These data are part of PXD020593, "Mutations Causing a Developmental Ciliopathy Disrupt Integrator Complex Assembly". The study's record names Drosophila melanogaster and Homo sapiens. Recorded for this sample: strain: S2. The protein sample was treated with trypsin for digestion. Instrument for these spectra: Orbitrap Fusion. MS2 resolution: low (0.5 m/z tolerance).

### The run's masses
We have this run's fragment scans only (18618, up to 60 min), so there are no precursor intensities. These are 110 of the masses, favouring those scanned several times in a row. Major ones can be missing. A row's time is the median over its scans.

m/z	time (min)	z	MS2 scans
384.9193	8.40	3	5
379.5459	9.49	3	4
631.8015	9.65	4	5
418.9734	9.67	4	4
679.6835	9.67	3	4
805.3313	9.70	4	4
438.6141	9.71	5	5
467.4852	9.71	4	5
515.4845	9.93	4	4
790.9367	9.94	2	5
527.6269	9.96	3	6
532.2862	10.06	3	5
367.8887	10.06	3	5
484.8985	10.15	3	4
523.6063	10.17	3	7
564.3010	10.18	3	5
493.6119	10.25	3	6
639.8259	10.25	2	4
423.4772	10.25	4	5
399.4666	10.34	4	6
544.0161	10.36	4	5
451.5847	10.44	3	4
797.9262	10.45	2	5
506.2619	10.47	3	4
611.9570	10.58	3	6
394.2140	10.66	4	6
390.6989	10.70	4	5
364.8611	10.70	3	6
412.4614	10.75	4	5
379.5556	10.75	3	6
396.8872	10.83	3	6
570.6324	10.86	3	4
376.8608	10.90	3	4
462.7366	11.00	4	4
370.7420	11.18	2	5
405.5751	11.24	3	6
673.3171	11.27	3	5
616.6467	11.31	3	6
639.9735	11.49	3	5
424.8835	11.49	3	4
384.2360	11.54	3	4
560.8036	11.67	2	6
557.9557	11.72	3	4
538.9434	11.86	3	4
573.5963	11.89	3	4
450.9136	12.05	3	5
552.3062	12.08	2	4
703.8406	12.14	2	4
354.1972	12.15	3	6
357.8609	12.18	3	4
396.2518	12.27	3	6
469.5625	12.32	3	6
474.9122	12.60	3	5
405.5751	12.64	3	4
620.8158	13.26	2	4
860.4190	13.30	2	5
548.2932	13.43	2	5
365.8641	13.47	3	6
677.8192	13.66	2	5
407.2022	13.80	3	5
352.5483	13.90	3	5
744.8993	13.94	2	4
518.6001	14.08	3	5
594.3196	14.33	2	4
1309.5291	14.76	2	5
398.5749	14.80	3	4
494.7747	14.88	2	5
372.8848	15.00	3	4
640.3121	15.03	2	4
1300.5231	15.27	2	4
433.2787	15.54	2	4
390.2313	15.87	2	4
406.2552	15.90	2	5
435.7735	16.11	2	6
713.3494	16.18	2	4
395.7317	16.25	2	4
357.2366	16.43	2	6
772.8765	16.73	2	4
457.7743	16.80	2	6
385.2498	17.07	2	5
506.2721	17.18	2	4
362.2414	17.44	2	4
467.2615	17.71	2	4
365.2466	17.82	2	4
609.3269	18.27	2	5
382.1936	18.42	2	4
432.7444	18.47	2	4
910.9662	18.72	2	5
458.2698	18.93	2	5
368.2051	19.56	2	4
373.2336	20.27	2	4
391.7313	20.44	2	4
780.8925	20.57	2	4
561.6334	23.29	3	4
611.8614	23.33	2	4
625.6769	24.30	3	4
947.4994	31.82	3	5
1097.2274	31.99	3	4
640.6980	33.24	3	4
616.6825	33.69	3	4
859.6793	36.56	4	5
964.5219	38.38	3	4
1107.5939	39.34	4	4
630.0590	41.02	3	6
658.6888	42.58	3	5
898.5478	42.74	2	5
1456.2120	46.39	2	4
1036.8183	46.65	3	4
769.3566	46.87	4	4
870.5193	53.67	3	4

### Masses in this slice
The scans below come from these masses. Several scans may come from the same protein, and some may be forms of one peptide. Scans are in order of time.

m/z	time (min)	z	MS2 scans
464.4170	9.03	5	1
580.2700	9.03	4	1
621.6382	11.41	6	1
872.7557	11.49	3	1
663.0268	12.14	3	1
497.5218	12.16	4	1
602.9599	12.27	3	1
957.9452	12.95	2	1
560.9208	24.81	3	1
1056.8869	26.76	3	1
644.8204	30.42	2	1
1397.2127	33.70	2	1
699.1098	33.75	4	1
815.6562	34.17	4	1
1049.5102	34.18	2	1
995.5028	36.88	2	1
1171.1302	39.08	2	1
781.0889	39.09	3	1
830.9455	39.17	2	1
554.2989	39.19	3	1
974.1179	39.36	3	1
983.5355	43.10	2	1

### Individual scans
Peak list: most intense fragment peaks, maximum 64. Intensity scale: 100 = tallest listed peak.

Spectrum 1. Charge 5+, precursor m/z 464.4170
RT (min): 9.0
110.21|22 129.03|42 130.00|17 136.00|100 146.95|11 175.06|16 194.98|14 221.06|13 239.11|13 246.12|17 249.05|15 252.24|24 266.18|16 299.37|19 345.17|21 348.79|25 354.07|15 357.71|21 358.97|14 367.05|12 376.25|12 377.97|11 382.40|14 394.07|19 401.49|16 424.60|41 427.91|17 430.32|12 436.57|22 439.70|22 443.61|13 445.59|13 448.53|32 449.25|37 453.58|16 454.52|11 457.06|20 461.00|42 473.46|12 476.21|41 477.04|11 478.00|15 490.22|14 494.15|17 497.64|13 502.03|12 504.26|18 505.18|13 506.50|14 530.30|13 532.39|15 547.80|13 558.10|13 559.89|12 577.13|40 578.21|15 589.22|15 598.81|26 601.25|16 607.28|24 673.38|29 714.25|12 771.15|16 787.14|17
Fragment ions: immonium Y (136.00), y1 (175.06), y2 (246.12), b2-NH3 (249.05), y3 (345.17), b3 (394.07), b12^3 (449.25), prec-H2O^5 (461.00), y4 (476.21), y4+i (477.04), y5 (577.13), y5+i (578.21), b10^2 (601.25), b12^2 (673.38), y6 (714.25)
Suggested sequence: HQQHQQHYGGSGTTGHTMVAR
Reliability: 0.99
Protein: Transcription factor E2f1 (E2f1, Q27368)

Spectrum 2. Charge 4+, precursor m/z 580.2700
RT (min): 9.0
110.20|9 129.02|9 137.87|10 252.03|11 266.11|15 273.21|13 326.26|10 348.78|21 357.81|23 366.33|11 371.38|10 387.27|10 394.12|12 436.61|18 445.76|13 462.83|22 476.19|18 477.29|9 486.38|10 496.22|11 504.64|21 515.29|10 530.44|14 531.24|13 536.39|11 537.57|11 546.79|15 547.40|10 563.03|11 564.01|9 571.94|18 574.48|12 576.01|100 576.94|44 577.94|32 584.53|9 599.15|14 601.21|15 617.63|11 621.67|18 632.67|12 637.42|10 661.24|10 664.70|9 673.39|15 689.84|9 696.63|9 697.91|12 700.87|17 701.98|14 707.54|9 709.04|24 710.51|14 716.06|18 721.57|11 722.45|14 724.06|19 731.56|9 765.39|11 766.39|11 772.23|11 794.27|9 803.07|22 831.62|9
Same neutral mass as scan 1, at another charge and at about the same time. Recurring here: that scan's b3, b10^2, b12^2 and y4.
Fragment ions: b2 (266.11), b3 (394.12), b7^2 (462.83), y4 (476.19), prec-H2O^4 (576.01), b10^2 (601.21), b12^2 (673.39), y14^2 (697.91), b13^2 (724.06), y15^2 (766.39), b15^2 (803.07)
Suggested sequence: HQQHQQHYGGSGTTGHTMVAR
Reliability: 0.99
Protein: Transcription factor E2f1 (E2f1, Q27368)

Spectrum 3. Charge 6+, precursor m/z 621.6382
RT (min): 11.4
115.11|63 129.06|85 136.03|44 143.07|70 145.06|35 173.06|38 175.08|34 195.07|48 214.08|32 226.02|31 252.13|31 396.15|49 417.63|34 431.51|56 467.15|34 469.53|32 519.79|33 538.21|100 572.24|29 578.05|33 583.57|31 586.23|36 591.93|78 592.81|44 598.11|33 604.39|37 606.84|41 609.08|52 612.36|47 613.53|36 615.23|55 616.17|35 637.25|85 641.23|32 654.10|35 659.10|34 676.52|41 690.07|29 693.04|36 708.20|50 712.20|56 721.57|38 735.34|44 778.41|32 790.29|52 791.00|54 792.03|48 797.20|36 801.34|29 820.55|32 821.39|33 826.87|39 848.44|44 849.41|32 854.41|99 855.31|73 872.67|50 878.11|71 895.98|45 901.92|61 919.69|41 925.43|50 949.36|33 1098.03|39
Fragment ions: y1 (175.08), b2 (195.07), b5 (467.15), b6 (538.21), b7 (637.25), y6 (801.34), y17^2 (1098.03)
Suggested sequence: GHNTGAVATAAAAATAGHTQQQLQQQHHHQNQQQR
Reliability: 0.99
Protein: Transcription factor E2f1 (E2f1, Q27368)

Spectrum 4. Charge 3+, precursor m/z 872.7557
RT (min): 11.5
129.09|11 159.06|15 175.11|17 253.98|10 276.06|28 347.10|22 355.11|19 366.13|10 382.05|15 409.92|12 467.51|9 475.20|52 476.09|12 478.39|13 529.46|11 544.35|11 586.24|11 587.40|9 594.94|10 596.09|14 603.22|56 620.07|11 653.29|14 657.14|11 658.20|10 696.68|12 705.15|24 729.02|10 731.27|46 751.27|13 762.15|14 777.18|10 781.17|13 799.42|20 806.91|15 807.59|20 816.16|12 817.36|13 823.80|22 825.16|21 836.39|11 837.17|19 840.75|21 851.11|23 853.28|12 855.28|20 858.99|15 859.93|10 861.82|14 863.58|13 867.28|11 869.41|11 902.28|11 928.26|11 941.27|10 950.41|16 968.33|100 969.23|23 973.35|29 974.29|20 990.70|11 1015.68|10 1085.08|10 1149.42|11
Fragment ions: y1 (175.11), y2 (276.06), y3 (347.10), a4 or y6^2 (366.13), y4 (475.20), y4+i (476.09), y5-NH3 (586.24), y5 (603.22), a7 (653.29), y6 (731.27), b8-NH3 (751.27), b9 (855.28), b10-H2O (950.41), y18^2 or b10 (968.33), y8 (973.35), y8+i (974.29)
Suggested sequence: KPAPSEASSIPSSTSSENQQQQATR
Reliability: 0.99
Protein: Histone-lysine N-methyltransferase Suv4-20 (Hmt4-20, Q9W5E0)

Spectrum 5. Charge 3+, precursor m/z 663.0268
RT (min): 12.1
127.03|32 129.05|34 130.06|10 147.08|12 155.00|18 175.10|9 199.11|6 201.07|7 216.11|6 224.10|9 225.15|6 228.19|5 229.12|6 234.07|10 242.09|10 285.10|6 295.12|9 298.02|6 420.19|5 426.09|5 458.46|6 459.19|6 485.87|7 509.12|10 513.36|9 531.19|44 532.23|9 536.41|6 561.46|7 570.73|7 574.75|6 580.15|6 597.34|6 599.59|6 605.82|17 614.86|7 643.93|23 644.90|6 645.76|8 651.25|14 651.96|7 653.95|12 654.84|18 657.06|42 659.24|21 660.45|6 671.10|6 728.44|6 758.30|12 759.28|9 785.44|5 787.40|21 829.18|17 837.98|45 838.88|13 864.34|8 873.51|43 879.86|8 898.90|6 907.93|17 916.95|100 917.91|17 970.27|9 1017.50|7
Fragment ions: a2 (127.03), y1-H2O (129.05), y1 (147.08), b2 (155.00), y2-H2O (216.11), b3-H2O (224.10), y2 (234.07), b3 (242.09), a4 (285.10), b4-H2O (295.12), b9^2 (420.19), y10^2 (509.12), y5 (531.19), y5+i (532.23), b11^2 (536.41), b12-H2O^2 (570.73), y11^2 (574.75), prec-H2O^3 (657.06), y6 (659.24), b7 (671.10), y7 (758.30), y15^2 (787.40), y16^2 (837.98), y17^2 (873.51), y18-H2O^2 (907.93), y18^2 (916.95), b10 (970.27), y10 (1017.50)
Suggested sequence: GPSATTRPAMTSAVKPTVSK
Reliability: 0.99
Protein: MIP15933p (Eb1-RA, D3DMK3)

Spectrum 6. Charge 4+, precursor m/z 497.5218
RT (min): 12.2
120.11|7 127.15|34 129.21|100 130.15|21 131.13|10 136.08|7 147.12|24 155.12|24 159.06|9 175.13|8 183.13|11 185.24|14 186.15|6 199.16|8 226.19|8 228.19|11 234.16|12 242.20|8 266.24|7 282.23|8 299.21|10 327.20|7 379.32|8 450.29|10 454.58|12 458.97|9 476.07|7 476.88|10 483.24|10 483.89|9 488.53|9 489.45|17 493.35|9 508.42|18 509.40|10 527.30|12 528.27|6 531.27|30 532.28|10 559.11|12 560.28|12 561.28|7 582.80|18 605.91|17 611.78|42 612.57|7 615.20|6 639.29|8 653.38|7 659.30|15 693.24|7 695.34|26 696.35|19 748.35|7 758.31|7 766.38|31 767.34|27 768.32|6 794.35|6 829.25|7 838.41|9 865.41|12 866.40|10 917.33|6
Same neutral mass as scan 5, at another charge and at about the same time. Shared peaks include scan 5's b2, b3, y1, y2 and y5.
Fragment ions: a2 (127.15), y1-H2O (129.21), y1 (147.12), b2 (155.12), y2 (234.16), b3 (242.20), y5^2 (266.24), y9^2 (458.97), b10-H2O^2 (476.88), prec-H2O^4 (493.35), b11-H2O^2 (527.30), y5 (531.27), y5+i (532.28), y18^3 (611.78), b13^2 (615.20), b7-H2O (653.38), y6 or y13^2 (659.30)
Suggested sequence: GPSATTRPAMTSAVKPTVSK
Reliability: 0.99
Protein: MIP15933p (Eb1-RA, D3DMK3)

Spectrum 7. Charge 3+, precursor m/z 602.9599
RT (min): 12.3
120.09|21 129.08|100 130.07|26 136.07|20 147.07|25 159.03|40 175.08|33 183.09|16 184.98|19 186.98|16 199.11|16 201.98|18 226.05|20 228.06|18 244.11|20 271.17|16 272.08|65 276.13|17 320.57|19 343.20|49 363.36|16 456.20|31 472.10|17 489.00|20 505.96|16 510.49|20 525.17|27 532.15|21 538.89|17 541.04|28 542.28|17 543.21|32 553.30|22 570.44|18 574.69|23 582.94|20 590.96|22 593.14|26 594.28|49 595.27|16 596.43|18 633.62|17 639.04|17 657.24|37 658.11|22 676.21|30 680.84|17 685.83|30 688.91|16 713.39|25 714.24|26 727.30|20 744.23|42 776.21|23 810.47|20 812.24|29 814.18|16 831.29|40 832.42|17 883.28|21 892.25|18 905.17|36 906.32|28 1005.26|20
Fragment ions: y1 (175.08), b2 (228.06), y2 (272.08), y3 (343.20), y4 (456.20), y5-H2O (525.17), b11^2 (532.15), y5 (543.21), y6 (657.24), b14^2 (676.21), y7-NH3 (727.30), y7 (744.23), b8 (776.21), y8 (831.29), y8+i (832.42), b9 (905.17)
Suggested sequence: KVEMSSGGEASSNSIAPR
Reliability: 0.99
Protein: Transcriptional adapter 2b (Ada2b, Q8I8V0)

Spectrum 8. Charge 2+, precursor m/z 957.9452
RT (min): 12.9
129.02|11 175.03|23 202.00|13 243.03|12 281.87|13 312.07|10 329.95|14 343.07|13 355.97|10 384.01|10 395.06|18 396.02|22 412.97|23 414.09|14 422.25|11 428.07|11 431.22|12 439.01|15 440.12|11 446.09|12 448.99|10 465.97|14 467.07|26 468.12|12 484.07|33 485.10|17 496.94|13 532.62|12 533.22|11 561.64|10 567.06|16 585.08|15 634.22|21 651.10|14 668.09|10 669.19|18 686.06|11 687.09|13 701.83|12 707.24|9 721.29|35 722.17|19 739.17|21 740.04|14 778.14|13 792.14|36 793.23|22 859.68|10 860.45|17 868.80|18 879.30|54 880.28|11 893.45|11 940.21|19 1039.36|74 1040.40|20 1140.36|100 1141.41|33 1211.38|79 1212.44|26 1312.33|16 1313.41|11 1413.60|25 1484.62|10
Fragment ions: b2 (129.02), y1 (175.03), b3 (243.03), b4-H2O (312.07), b4 (329.95), b5-H2O (412.97), y4 (446.09), b6-H2O (484.07), y5 (533.22), b7-H2O (585.08), y6 (634.22), b8-NH3 (687.09), y14^2 (707.24), y7 (721.29), y7+i (722.17), y8 (792.14), y8+i (793.23), y9 (879.30), y9+i (880.28), y10 (1039.36), y10+i (1040.40), y11 (1140.36), y11+i (1141.41), y12 (1211.38), y12+i (1212.44), y14 (1413.60), y15 (1484.62)
Suggested sequence: GANSTATTATC[+57.0215]SASTSSALR
Reliability: 0.99
Protein: Polycomb protein Sfmbt (Sfmbt, Q9VK33)

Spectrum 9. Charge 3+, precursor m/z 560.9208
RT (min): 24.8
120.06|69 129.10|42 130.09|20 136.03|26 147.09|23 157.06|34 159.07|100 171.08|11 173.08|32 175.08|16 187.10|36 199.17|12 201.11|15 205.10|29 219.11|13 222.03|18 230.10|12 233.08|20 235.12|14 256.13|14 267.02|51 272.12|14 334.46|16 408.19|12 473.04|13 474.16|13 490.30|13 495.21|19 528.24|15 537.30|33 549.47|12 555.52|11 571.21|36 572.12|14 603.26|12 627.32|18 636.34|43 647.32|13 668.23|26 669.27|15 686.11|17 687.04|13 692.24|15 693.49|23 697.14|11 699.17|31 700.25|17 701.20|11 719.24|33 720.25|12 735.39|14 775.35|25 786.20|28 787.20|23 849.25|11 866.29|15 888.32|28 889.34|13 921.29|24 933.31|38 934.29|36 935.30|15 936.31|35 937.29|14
Fragment ions: immonium Y (136.03), y1-H2O (157.06), immonium W (159.07), y1 (175.08), a2 (267.02), y2 (272.12), y8^2 (537.30), y4 (571.21), y4+i (572.12), y10^2 (636.34), y12^2 (775.35), y6 (849.25), y7 (936.31), y7+i (937.29)
Suggested sequence: MYDPTHSYDWLPR
Reliability: 0.99
Protein: Polycomb protein Sfmbt (Sfmbt, Q9VK33)

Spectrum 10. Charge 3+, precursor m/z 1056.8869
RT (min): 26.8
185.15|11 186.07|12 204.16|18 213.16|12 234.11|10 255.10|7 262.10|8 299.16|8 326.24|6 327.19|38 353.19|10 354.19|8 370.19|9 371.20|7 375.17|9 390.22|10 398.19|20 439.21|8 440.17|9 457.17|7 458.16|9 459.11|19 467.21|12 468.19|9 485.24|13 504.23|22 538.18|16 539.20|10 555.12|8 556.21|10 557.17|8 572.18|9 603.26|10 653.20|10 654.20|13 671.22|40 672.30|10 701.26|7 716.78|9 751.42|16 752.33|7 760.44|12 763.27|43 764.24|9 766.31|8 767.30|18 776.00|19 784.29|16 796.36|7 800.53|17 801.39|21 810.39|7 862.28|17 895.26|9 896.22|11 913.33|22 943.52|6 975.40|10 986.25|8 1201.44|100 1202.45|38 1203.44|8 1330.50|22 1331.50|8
Fragment ions: y3^2 (186.07), y2 (234.11), b2 (262.10), y3-H2O (353.19), b3 (375.17), b4-H2O (458.16), b14^2 (716.78), b15-H2O^2 (751.42), b15^2 (760.44), y15^2 (776.00), b16^2 (810.39), b19^2 (943.52), y9 (986.25)
Suggested sequence: NFLTVASHPGLHSASVPGILALDINSADHSK
Reliability: 0.90
Protein: Pre-mRNA-processing factor 19 (Prp19, Q7KLW9)

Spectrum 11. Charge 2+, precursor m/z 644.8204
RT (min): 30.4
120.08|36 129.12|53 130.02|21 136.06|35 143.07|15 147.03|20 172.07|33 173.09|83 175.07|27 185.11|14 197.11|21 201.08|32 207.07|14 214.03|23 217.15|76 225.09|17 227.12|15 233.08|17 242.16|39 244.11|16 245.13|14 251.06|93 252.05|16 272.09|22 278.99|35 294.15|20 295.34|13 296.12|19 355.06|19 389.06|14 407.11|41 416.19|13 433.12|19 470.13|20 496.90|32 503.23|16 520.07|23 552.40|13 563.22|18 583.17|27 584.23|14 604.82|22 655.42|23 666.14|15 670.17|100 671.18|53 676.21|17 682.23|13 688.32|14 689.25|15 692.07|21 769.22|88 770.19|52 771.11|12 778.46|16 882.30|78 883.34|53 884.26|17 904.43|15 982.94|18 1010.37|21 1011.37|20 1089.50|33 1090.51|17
Fragment ions: immonium F (120.08), immonium Y (136.06), y1 (175.07), a2 (251.06), b2 (278.99), b3-H2O (389.06), b3 (407.11), b4 (520.07), y4 (583.17), y5 (670.17), y5+i (671.18), b6-NH3 (689.25), y6 (769.22), y6+i (770.19), y7 (882.30), y7+i (883.34), y8 (1010.37)
Suggested sequence: DYQLVSNFFR
Reliability: 0.99
Protein: Transcriptional adapter 2b (Ada2b, Q8I8V0)

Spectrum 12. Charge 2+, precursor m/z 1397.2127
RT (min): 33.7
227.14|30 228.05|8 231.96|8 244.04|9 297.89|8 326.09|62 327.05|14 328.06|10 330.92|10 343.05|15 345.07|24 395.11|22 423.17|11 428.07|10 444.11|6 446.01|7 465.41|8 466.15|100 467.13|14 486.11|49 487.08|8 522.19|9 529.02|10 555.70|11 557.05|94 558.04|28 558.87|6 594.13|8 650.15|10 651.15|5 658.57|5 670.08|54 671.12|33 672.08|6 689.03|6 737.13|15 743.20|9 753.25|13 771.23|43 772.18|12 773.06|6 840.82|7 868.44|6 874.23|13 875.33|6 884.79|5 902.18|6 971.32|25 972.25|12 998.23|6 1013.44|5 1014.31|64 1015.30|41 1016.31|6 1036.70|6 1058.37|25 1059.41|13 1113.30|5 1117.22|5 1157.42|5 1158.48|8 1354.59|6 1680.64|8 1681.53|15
Fragment ions: b2 (227.14), b3 (326.09), y3 (423.17), b4 (486.11), b4+i (487.08), y4 (522.19), a5 (529.02), b5 (557.05), b5+i (558.04), y6 (650.15), y6+i (651.15), b6 (670.08), y7 (737.13), a7 (743.20), b7-H2O (753.25), b7 (771.23), b7+i (772.18), y16^2 (840.82), y8 (874.23), y8+i (875.33), y9 (971.32), y9+i (972.25), b9 (1014.31), b9+i (1015.30), y10 (1058.37), y10+i (1059.41), b10 (1113.30), y11 (1157.42), y16 (1680.64)
Suggested sequence: [+42.0106]-ALVC[+57.0215]ALTNEVPETPVVSPHSGAVFEK
Reliability: 0.99
Protein: Pre-mRNA-processing factor 19 (Prp19, Q7KLW9)

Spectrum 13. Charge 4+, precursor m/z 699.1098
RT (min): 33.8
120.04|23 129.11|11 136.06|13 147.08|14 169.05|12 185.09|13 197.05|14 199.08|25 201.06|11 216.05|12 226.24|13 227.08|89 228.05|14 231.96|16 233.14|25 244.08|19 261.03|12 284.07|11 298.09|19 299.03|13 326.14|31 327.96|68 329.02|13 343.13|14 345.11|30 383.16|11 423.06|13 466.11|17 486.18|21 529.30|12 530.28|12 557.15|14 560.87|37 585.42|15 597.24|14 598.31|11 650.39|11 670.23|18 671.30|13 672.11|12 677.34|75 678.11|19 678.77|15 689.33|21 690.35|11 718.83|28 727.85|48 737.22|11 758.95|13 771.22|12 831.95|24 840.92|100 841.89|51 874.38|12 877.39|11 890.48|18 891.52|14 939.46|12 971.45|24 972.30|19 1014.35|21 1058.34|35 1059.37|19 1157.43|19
The same neutral mass as scan 12, in a different charge state and at about the same time. Shared peaks include scan 12's y3, y6, y7, y8, y9, y10, y11 and y16^2.
Fragment ions: immonium F (120.04), y1 (147.08), a2 (199.08), b2 (227.08), a3 (298.09), b3 (326.14), y3 (423.06), b4 (486.18), b5 (557.15), y16^3 (560.87), y6 (650.39), b6 (670.23), y13^2 (677.34), y14^2 (727.85), y7 (737.22), y16^2 (840.92), y8 (874.38), y17^2 (890.48), y9 (971.45), y9+i (972.30), b9 (1014.35), y10 (1058.34), y10+i (1059.37), y11 (1157.43)
Suggested sequence: [+42.0106]-ALVC[+57.0215]ALTNEVPETPVVSPHSGAVFEK
Reliability: 0.99
Protein: Pre-mRNA-processing factor 19 (Prp19, Q7KLW9)

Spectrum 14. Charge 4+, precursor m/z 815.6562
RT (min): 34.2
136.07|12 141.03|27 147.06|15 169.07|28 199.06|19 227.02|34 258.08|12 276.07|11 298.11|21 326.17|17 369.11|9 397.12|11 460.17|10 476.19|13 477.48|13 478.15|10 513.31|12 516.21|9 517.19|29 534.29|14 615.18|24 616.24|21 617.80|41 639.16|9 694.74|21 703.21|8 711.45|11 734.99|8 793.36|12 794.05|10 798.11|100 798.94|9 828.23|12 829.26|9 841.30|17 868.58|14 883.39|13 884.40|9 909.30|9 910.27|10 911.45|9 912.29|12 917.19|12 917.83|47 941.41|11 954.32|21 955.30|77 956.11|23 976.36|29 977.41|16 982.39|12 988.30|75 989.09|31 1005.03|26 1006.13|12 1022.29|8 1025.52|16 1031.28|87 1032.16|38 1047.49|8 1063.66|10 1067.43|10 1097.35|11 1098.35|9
Fragment ions: immonium Y (136.07), a2 (141.03), y1 (147.06), b2 (169.07), y2-H2O (258.08), y2 (276.07), b3 (298.11), b4 (397.12), y4 (476.19), b9^2 (513.31), y10^2 (617.80), y7 (883.39), y15^2 (912.29), y23^3 (917.83), y24^3 (955.30), y16^2 (976.36), y8 (982.39), y25^3 (988.30), b9 (1025.52), y26^3 (1031.28), y27^3 (1063.66), y9 (1097.35), y9+i (1098.35)
Suggested sequence: APEVLFRPDLLGEEC[+57.0215]EGIHDVLMYSIEK
Reliability: 0.99
Protein: Actin-related protein 1 (Arp1, P45889)

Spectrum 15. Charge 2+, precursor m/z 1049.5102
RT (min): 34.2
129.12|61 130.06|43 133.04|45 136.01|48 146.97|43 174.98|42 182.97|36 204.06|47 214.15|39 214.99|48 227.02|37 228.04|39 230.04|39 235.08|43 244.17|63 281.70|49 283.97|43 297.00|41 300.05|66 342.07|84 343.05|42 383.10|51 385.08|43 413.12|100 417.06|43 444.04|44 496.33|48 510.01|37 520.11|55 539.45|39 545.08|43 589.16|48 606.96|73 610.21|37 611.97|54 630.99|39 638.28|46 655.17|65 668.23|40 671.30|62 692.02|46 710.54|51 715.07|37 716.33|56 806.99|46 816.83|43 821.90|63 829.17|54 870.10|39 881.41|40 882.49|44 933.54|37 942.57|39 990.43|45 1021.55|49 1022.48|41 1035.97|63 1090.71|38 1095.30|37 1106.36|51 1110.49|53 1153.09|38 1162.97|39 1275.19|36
Fragment ions: immonium Y (136.01), y1 (146.97), b2 (227.02), b3 (342.07), b4 (413.12), b6 (655.17), y9 (1095.30)
Suggested sequence: LLDAIEQYGFGNWEDISK
Reliability: 0.90
Protein: Transcriptional adapter 2b (Ada2b, Q8I8V0)

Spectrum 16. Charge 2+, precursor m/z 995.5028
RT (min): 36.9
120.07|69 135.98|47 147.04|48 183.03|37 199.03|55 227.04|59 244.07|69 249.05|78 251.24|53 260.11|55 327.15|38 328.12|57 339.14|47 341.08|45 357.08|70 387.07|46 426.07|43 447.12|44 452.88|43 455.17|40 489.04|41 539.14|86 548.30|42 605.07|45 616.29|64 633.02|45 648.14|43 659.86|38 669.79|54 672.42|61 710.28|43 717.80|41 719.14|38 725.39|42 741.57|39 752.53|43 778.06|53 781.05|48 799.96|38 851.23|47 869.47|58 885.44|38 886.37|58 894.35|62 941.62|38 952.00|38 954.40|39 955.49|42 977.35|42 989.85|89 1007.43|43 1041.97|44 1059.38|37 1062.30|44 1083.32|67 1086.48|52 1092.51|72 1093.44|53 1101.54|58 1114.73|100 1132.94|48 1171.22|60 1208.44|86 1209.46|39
Fragment ions: immonium F (120.07), immonium Y (135.98), y1 (147.04), a2 (249.05), y12^2 (605.07), y6 (710.28), y8 (894.35), y9 (1007.43), y12 (1208.44), y12+i (1209.46)
Suggested sequence: LYSTWMGGSILASLDTFK
Reliability: 0.90
Protein: Actin-related protein 1 (Arp1, P45889)

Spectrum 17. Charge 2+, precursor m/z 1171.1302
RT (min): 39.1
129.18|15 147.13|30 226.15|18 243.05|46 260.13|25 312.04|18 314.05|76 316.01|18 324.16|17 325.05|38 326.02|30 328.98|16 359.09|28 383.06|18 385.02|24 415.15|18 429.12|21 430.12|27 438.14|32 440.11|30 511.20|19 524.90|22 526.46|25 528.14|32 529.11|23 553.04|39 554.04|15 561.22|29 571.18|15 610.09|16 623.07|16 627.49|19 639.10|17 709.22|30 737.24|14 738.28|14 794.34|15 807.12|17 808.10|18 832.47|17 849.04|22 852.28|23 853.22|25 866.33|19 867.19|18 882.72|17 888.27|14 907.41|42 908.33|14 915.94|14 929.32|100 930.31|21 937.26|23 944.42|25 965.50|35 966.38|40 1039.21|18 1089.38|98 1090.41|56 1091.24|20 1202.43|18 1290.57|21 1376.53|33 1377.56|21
Fragment ions: y1 (147.13), b2 (243.05), y2 (260.13), b3 (314.05), y3 (359.09), a4 (385.02), y4 (430.12), b5 (528.14), y5 (561.22), b7 (738.28), y8 (832.47), b8 (852.28), y17^2 (907.41), y9 (929.32), y9+i (930.31), b9 (965.50), y10 (1089.38), y10+i (1090.41), y11 (1202.43), y13 (1376.53), y13+i (1377.56)
Suggested sequence: LEAVDPLNLSSIC[+57.0215]PATVMAVLK
Reliability: 0.99
Protein: Polycomb protein Sfmbt (Sfmbt, Q9VK33)

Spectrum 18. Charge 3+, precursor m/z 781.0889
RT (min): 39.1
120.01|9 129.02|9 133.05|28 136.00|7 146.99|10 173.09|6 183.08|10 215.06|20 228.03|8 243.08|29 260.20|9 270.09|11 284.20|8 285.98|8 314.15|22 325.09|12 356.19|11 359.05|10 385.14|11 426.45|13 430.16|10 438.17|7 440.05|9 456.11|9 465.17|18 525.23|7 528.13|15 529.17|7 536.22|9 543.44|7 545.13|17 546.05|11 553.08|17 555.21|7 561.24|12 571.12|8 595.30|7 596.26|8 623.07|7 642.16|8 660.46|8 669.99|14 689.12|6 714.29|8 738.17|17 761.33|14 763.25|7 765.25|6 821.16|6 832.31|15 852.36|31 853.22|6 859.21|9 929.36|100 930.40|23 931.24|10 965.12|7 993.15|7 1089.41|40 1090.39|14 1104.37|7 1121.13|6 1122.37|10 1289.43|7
The same neutral mass as scan 17, at another charge and at about the same time. The peaks in common include that scan's y1, y2, y3, y4, y5, y8, y9 and y10.
Fragment ions: y1-H2O (129.02), y1 (146.99), a2 (215.06), b2 or y2-NH3 (243.08), y2 (260.20), a3 (285.98), b3 (314.15), y3 (359.05), a4 (385.14), y4 (430.16), y9^2 (465.17), b5 (528.13), y10^2 (545.13), y5 (561.24), y6-H2O (642.16), y6 (660.46), y13^2 (689.12), b7 (738.17), y7 (761.33), y8 (832.31), b8 (852.36), b8+i (853.22), y16^2 (859.21), y9 (929.36), y9+i (930.40), y18^2 (965.12), y10 (1089.41), y10+i (1090.39), y12 (1289.43)
Suggested sequence: LEAVDPLNLSSIC[+57.0215]PATVMAVLK
Reliability: 0.99
Protein: Polycomb protein Sfmbt (Sfmbt, Q9VK33)

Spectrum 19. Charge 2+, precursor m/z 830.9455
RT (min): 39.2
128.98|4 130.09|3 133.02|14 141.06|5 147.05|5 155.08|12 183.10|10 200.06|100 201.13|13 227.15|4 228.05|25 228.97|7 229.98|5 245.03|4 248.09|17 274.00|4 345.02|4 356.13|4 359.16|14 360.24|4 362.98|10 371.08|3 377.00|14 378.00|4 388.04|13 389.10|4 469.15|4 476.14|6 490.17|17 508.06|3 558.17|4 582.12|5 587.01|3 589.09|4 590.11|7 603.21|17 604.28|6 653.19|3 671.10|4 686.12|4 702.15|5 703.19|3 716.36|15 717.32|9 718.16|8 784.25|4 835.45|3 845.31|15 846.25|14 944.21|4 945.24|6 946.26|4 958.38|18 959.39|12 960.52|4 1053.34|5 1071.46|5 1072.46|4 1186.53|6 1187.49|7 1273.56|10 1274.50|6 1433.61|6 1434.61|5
Fragment ions: y1-H2O (128.98), y1 (147.05), a2 (200.06), b2 (228.05), y2 (248.09), y3-H2O (359.16), y3-H2O+i (360.24), b3-NH3 (371.08), y3 (377.00), y3+i (378.00), b3 (388.04), b3+i (389.10), y4 (490.17), b5 (590.11), y5 (603.21), y5+i (604.28), b6-NH3 (686.12), b6 (703.19), y6 (716.36), y6+i (717.32), y7 (845.31), b8 (945.24), b8+i (946.26), y8 (958.38), y8+i (959.39), y9 (1071.46), y9+i (1072.46), y10 (1186.53), y11 (1273.56), y11+i (1274.50), y12 (1433.61), y12+i (1434.61)
Suggested sequence: NIC[+57.0215]SDLLELLIETK
Reliability: 0.99
Protein: ATP-dependent RNA helicase bel (bel, Q9VHP0)

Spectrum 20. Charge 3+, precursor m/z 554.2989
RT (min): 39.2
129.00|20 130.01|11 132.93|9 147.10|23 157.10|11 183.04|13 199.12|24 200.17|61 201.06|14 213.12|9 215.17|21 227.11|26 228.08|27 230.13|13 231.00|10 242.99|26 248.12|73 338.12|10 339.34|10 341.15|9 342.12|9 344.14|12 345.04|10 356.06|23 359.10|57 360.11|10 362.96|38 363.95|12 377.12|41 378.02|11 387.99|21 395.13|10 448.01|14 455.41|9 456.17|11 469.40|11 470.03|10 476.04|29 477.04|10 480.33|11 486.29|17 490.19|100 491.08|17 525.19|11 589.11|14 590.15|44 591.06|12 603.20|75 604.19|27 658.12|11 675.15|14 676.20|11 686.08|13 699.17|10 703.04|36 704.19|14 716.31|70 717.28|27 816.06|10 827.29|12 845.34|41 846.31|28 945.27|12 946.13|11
The same neutral mass as scan 19, at another charge and at about the same time. Recurring here: that scan's b8, y1, y2, y3, y4, y5, y6 and y7.
Fragment ions: y1-H2O (129.00), y1 (147.10), a2 (200.17), b2 (228.08), y2 (248.12), y6^2 or y3-H2O (359.10), y3 (377.12), y3+i (378.02), b3 (387.99), y4 (490.19), y4+i (491.08), b5 (590.15), b5+i (591.06), y5 (603.20), y5+i (604.19), b6 (703.04), b6+i (704.19), y6 (716.31), y7 (845.34), y7+i (846.31), b8 (945.27)
Suggested sequence: NIC[+57.0215]SDLLELLIETK
Reliability: 0.99
Protein: ATP-dependent RNA helicase bel (bel, Q9VHP0)

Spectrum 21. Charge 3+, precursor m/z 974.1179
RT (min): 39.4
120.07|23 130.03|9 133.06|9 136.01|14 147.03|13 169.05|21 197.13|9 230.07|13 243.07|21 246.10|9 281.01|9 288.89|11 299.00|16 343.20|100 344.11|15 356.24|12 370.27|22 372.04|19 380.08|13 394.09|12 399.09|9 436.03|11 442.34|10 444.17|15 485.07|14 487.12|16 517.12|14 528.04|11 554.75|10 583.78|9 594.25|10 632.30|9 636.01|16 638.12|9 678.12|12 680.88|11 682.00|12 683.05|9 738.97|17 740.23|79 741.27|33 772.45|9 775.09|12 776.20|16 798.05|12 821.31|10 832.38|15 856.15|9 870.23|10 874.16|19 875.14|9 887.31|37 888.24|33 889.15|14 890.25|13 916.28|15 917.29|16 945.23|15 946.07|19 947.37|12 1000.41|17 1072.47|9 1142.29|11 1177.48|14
Fragment ions: immonium F (120.07), immonium Y (136.01), y1 (147.03), b2 or b4^2 (243.07), y2 (246.10), y3 (343.20), b3 (372.04), y8^2 (444.17), b4 (485.07), y7 (740.23), y7+i (741.27), b13^2 (772.45), b8 (874.16), b8+i (875.14), y8 (887.31), a9 (917.29), b9 (945.23), y9 (1000.41)
Suggested sequence: IEELC[+57.0215]TGAAYC[+57.0215]QFMDMLFPNSVPVK
Reliability: 0.99
Protein: MIP15933p (Eb1-RA, D3DMK3)

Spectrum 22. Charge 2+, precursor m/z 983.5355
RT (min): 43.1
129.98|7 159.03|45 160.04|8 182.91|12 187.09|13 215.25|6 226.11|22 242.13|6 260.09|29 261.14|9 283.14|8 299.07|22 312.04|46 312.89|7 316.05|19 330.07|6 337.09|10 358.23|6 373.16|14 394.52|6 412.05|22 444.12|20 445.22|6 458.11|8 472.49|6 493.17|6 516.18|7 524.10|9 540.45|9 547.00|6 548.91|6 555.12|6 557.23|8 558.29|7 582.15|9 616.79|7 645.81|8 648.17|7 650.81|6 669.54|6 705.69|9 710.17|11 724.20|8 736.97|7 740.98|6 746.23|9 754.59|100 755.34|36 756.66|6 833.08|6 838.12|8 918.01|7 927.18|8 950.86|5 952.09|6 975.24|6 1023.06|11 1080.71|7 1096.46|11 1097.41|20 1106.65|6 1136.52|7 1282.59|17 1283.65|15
Fragment ions: y1-NH3 (129.98), immonium W (159.03), y2-H2O (242.13), y2 (260.09), b2-H2O (312.04), b2 (330.07), y3 (373.16), y4 (444.12), y4+i (445.22), y10^2 (548.91), y5 (557.23), y13^2 (705.69), b6-NH3 (724.20), y14^2 (754.59), b8 (927.18), y10 (1096.46), y12 (1282.59), y12+i (1283.65)
Suggested sequence: [+42.0106]-TWEPQGEGLQQIIAILK
Reliability: 0.99
Protein: Transportin-1 (Tnpo, Q86PD5)

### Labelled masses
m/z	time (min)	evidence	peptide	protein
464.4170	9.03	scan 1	HQQHQQHYGGSGTTGHTMVAR	E2f1
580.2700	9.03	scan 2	HQQHQQHYGGSGTTGHTMVAR	E2f1
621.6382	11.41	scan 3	GHNTGAVATAAAAATAGHTQQQLQQQHHHQNQQQR	E2f1
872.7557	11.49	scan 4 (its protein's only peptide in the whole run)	KPAPSEASSIPSSTSSENQQQQATR	Hmt4-20 (rests on one peptide)
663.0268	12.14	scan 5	GPSATTRPAMTSAVKPTVSK	Eb1-RA
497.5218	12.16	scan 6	GPSATTRPAMTSAVKPTVSK	Eb1-RA
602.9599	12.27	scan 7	KVEMSSGGEASSNSIAPR	Ada2b
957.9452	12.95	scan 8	GANSTATTATC[+57.0215]SASTSSALR	Sfmbt
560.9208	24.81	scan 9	MYDPTHSYDWLPR	Sfmbt
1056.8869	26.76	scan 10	NFLTVASHPGLHSASVPGILALDINSADHSK	Prp19
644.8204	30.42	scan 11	DYQLVSNFFR	Ada2b
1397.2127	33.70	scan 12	[+42.0106]-ALVC[+57.0215]ALTNEVPETPVVSPHSGAVFEK	Prp19
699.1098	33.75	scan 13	[+42.0106]-ALVC[+57.0215]ALTNEVPETPVVSPHSGAVFEK	Prp19
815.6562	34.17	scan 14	APEVLFRPDLLGEEC[+57.0215]EGIHDVLMYSIEK	Arp1
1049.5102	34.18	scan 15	LLDAIEQYGFGNWEDISK	Ada2b
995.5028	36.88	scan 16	LYSTWMGGSILASLDTFK	Arp1
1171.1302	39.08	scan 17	LEAVDPLNLSSIC[+57.0215]PATVMAVLK	Sfmbt
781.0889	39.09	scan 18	LEAVDPLNLSSIC[+57.0215]PATVMAVLK	Sfmbt
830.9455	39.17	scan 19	NIC[+57.0215]SDLLELLIETK	bel
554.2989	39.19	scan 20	NIC[+57.0215]SDLLELLIETK	bel
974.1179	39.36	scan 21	IEELC[+57.0215]TGAAYC[+57.0215]QFMDMLFPNSVPVK	Eb1-RA
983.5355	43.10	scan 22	[+42.0106]-TWEPQGEGLQQIIAILK	Tnpo

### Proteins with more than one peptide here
- Scans 1, 2 and 3: 2 peptides of Transcription factor E2f1 (E2f1, Q27368). These scans cover residues 30-50 and 110-144 of its 805 residues.
- Scans 5, 6 and 21: 2 peptides of MIP15933p (Eb1-RA, D3DMK3). These scans cover residues 62-86 and 187-206 of its 318 residues.
- Scans 7, 11 and 15: 3 peptides of Transcriptional adapter 2b (Ada2b, Q8I8V0). These scans cover residues 82-99, 231-240 and 356-373 of its 555 residues.
- Scans 8, 9, 17 and 18: 3 peptides of Polycomb protein Sfmbt (Sfmbt, Q9VK33). These scans cover residues 269-288, 529-541 and 804-825 of its 1220 residues.
- Scans 10, 12 and 13: 2 peptides of Pre-mRNA-processing factor 19 (Prp19, Q7KLW9). These scans cover residues 2-27 and 207-237 of its 505 residues.
- Scans 14 and 16: 2 peptides of Actin-related protein 1 (Arp1, P45889). These scans cover residues 258-285 and 337-354 of its 376 residues.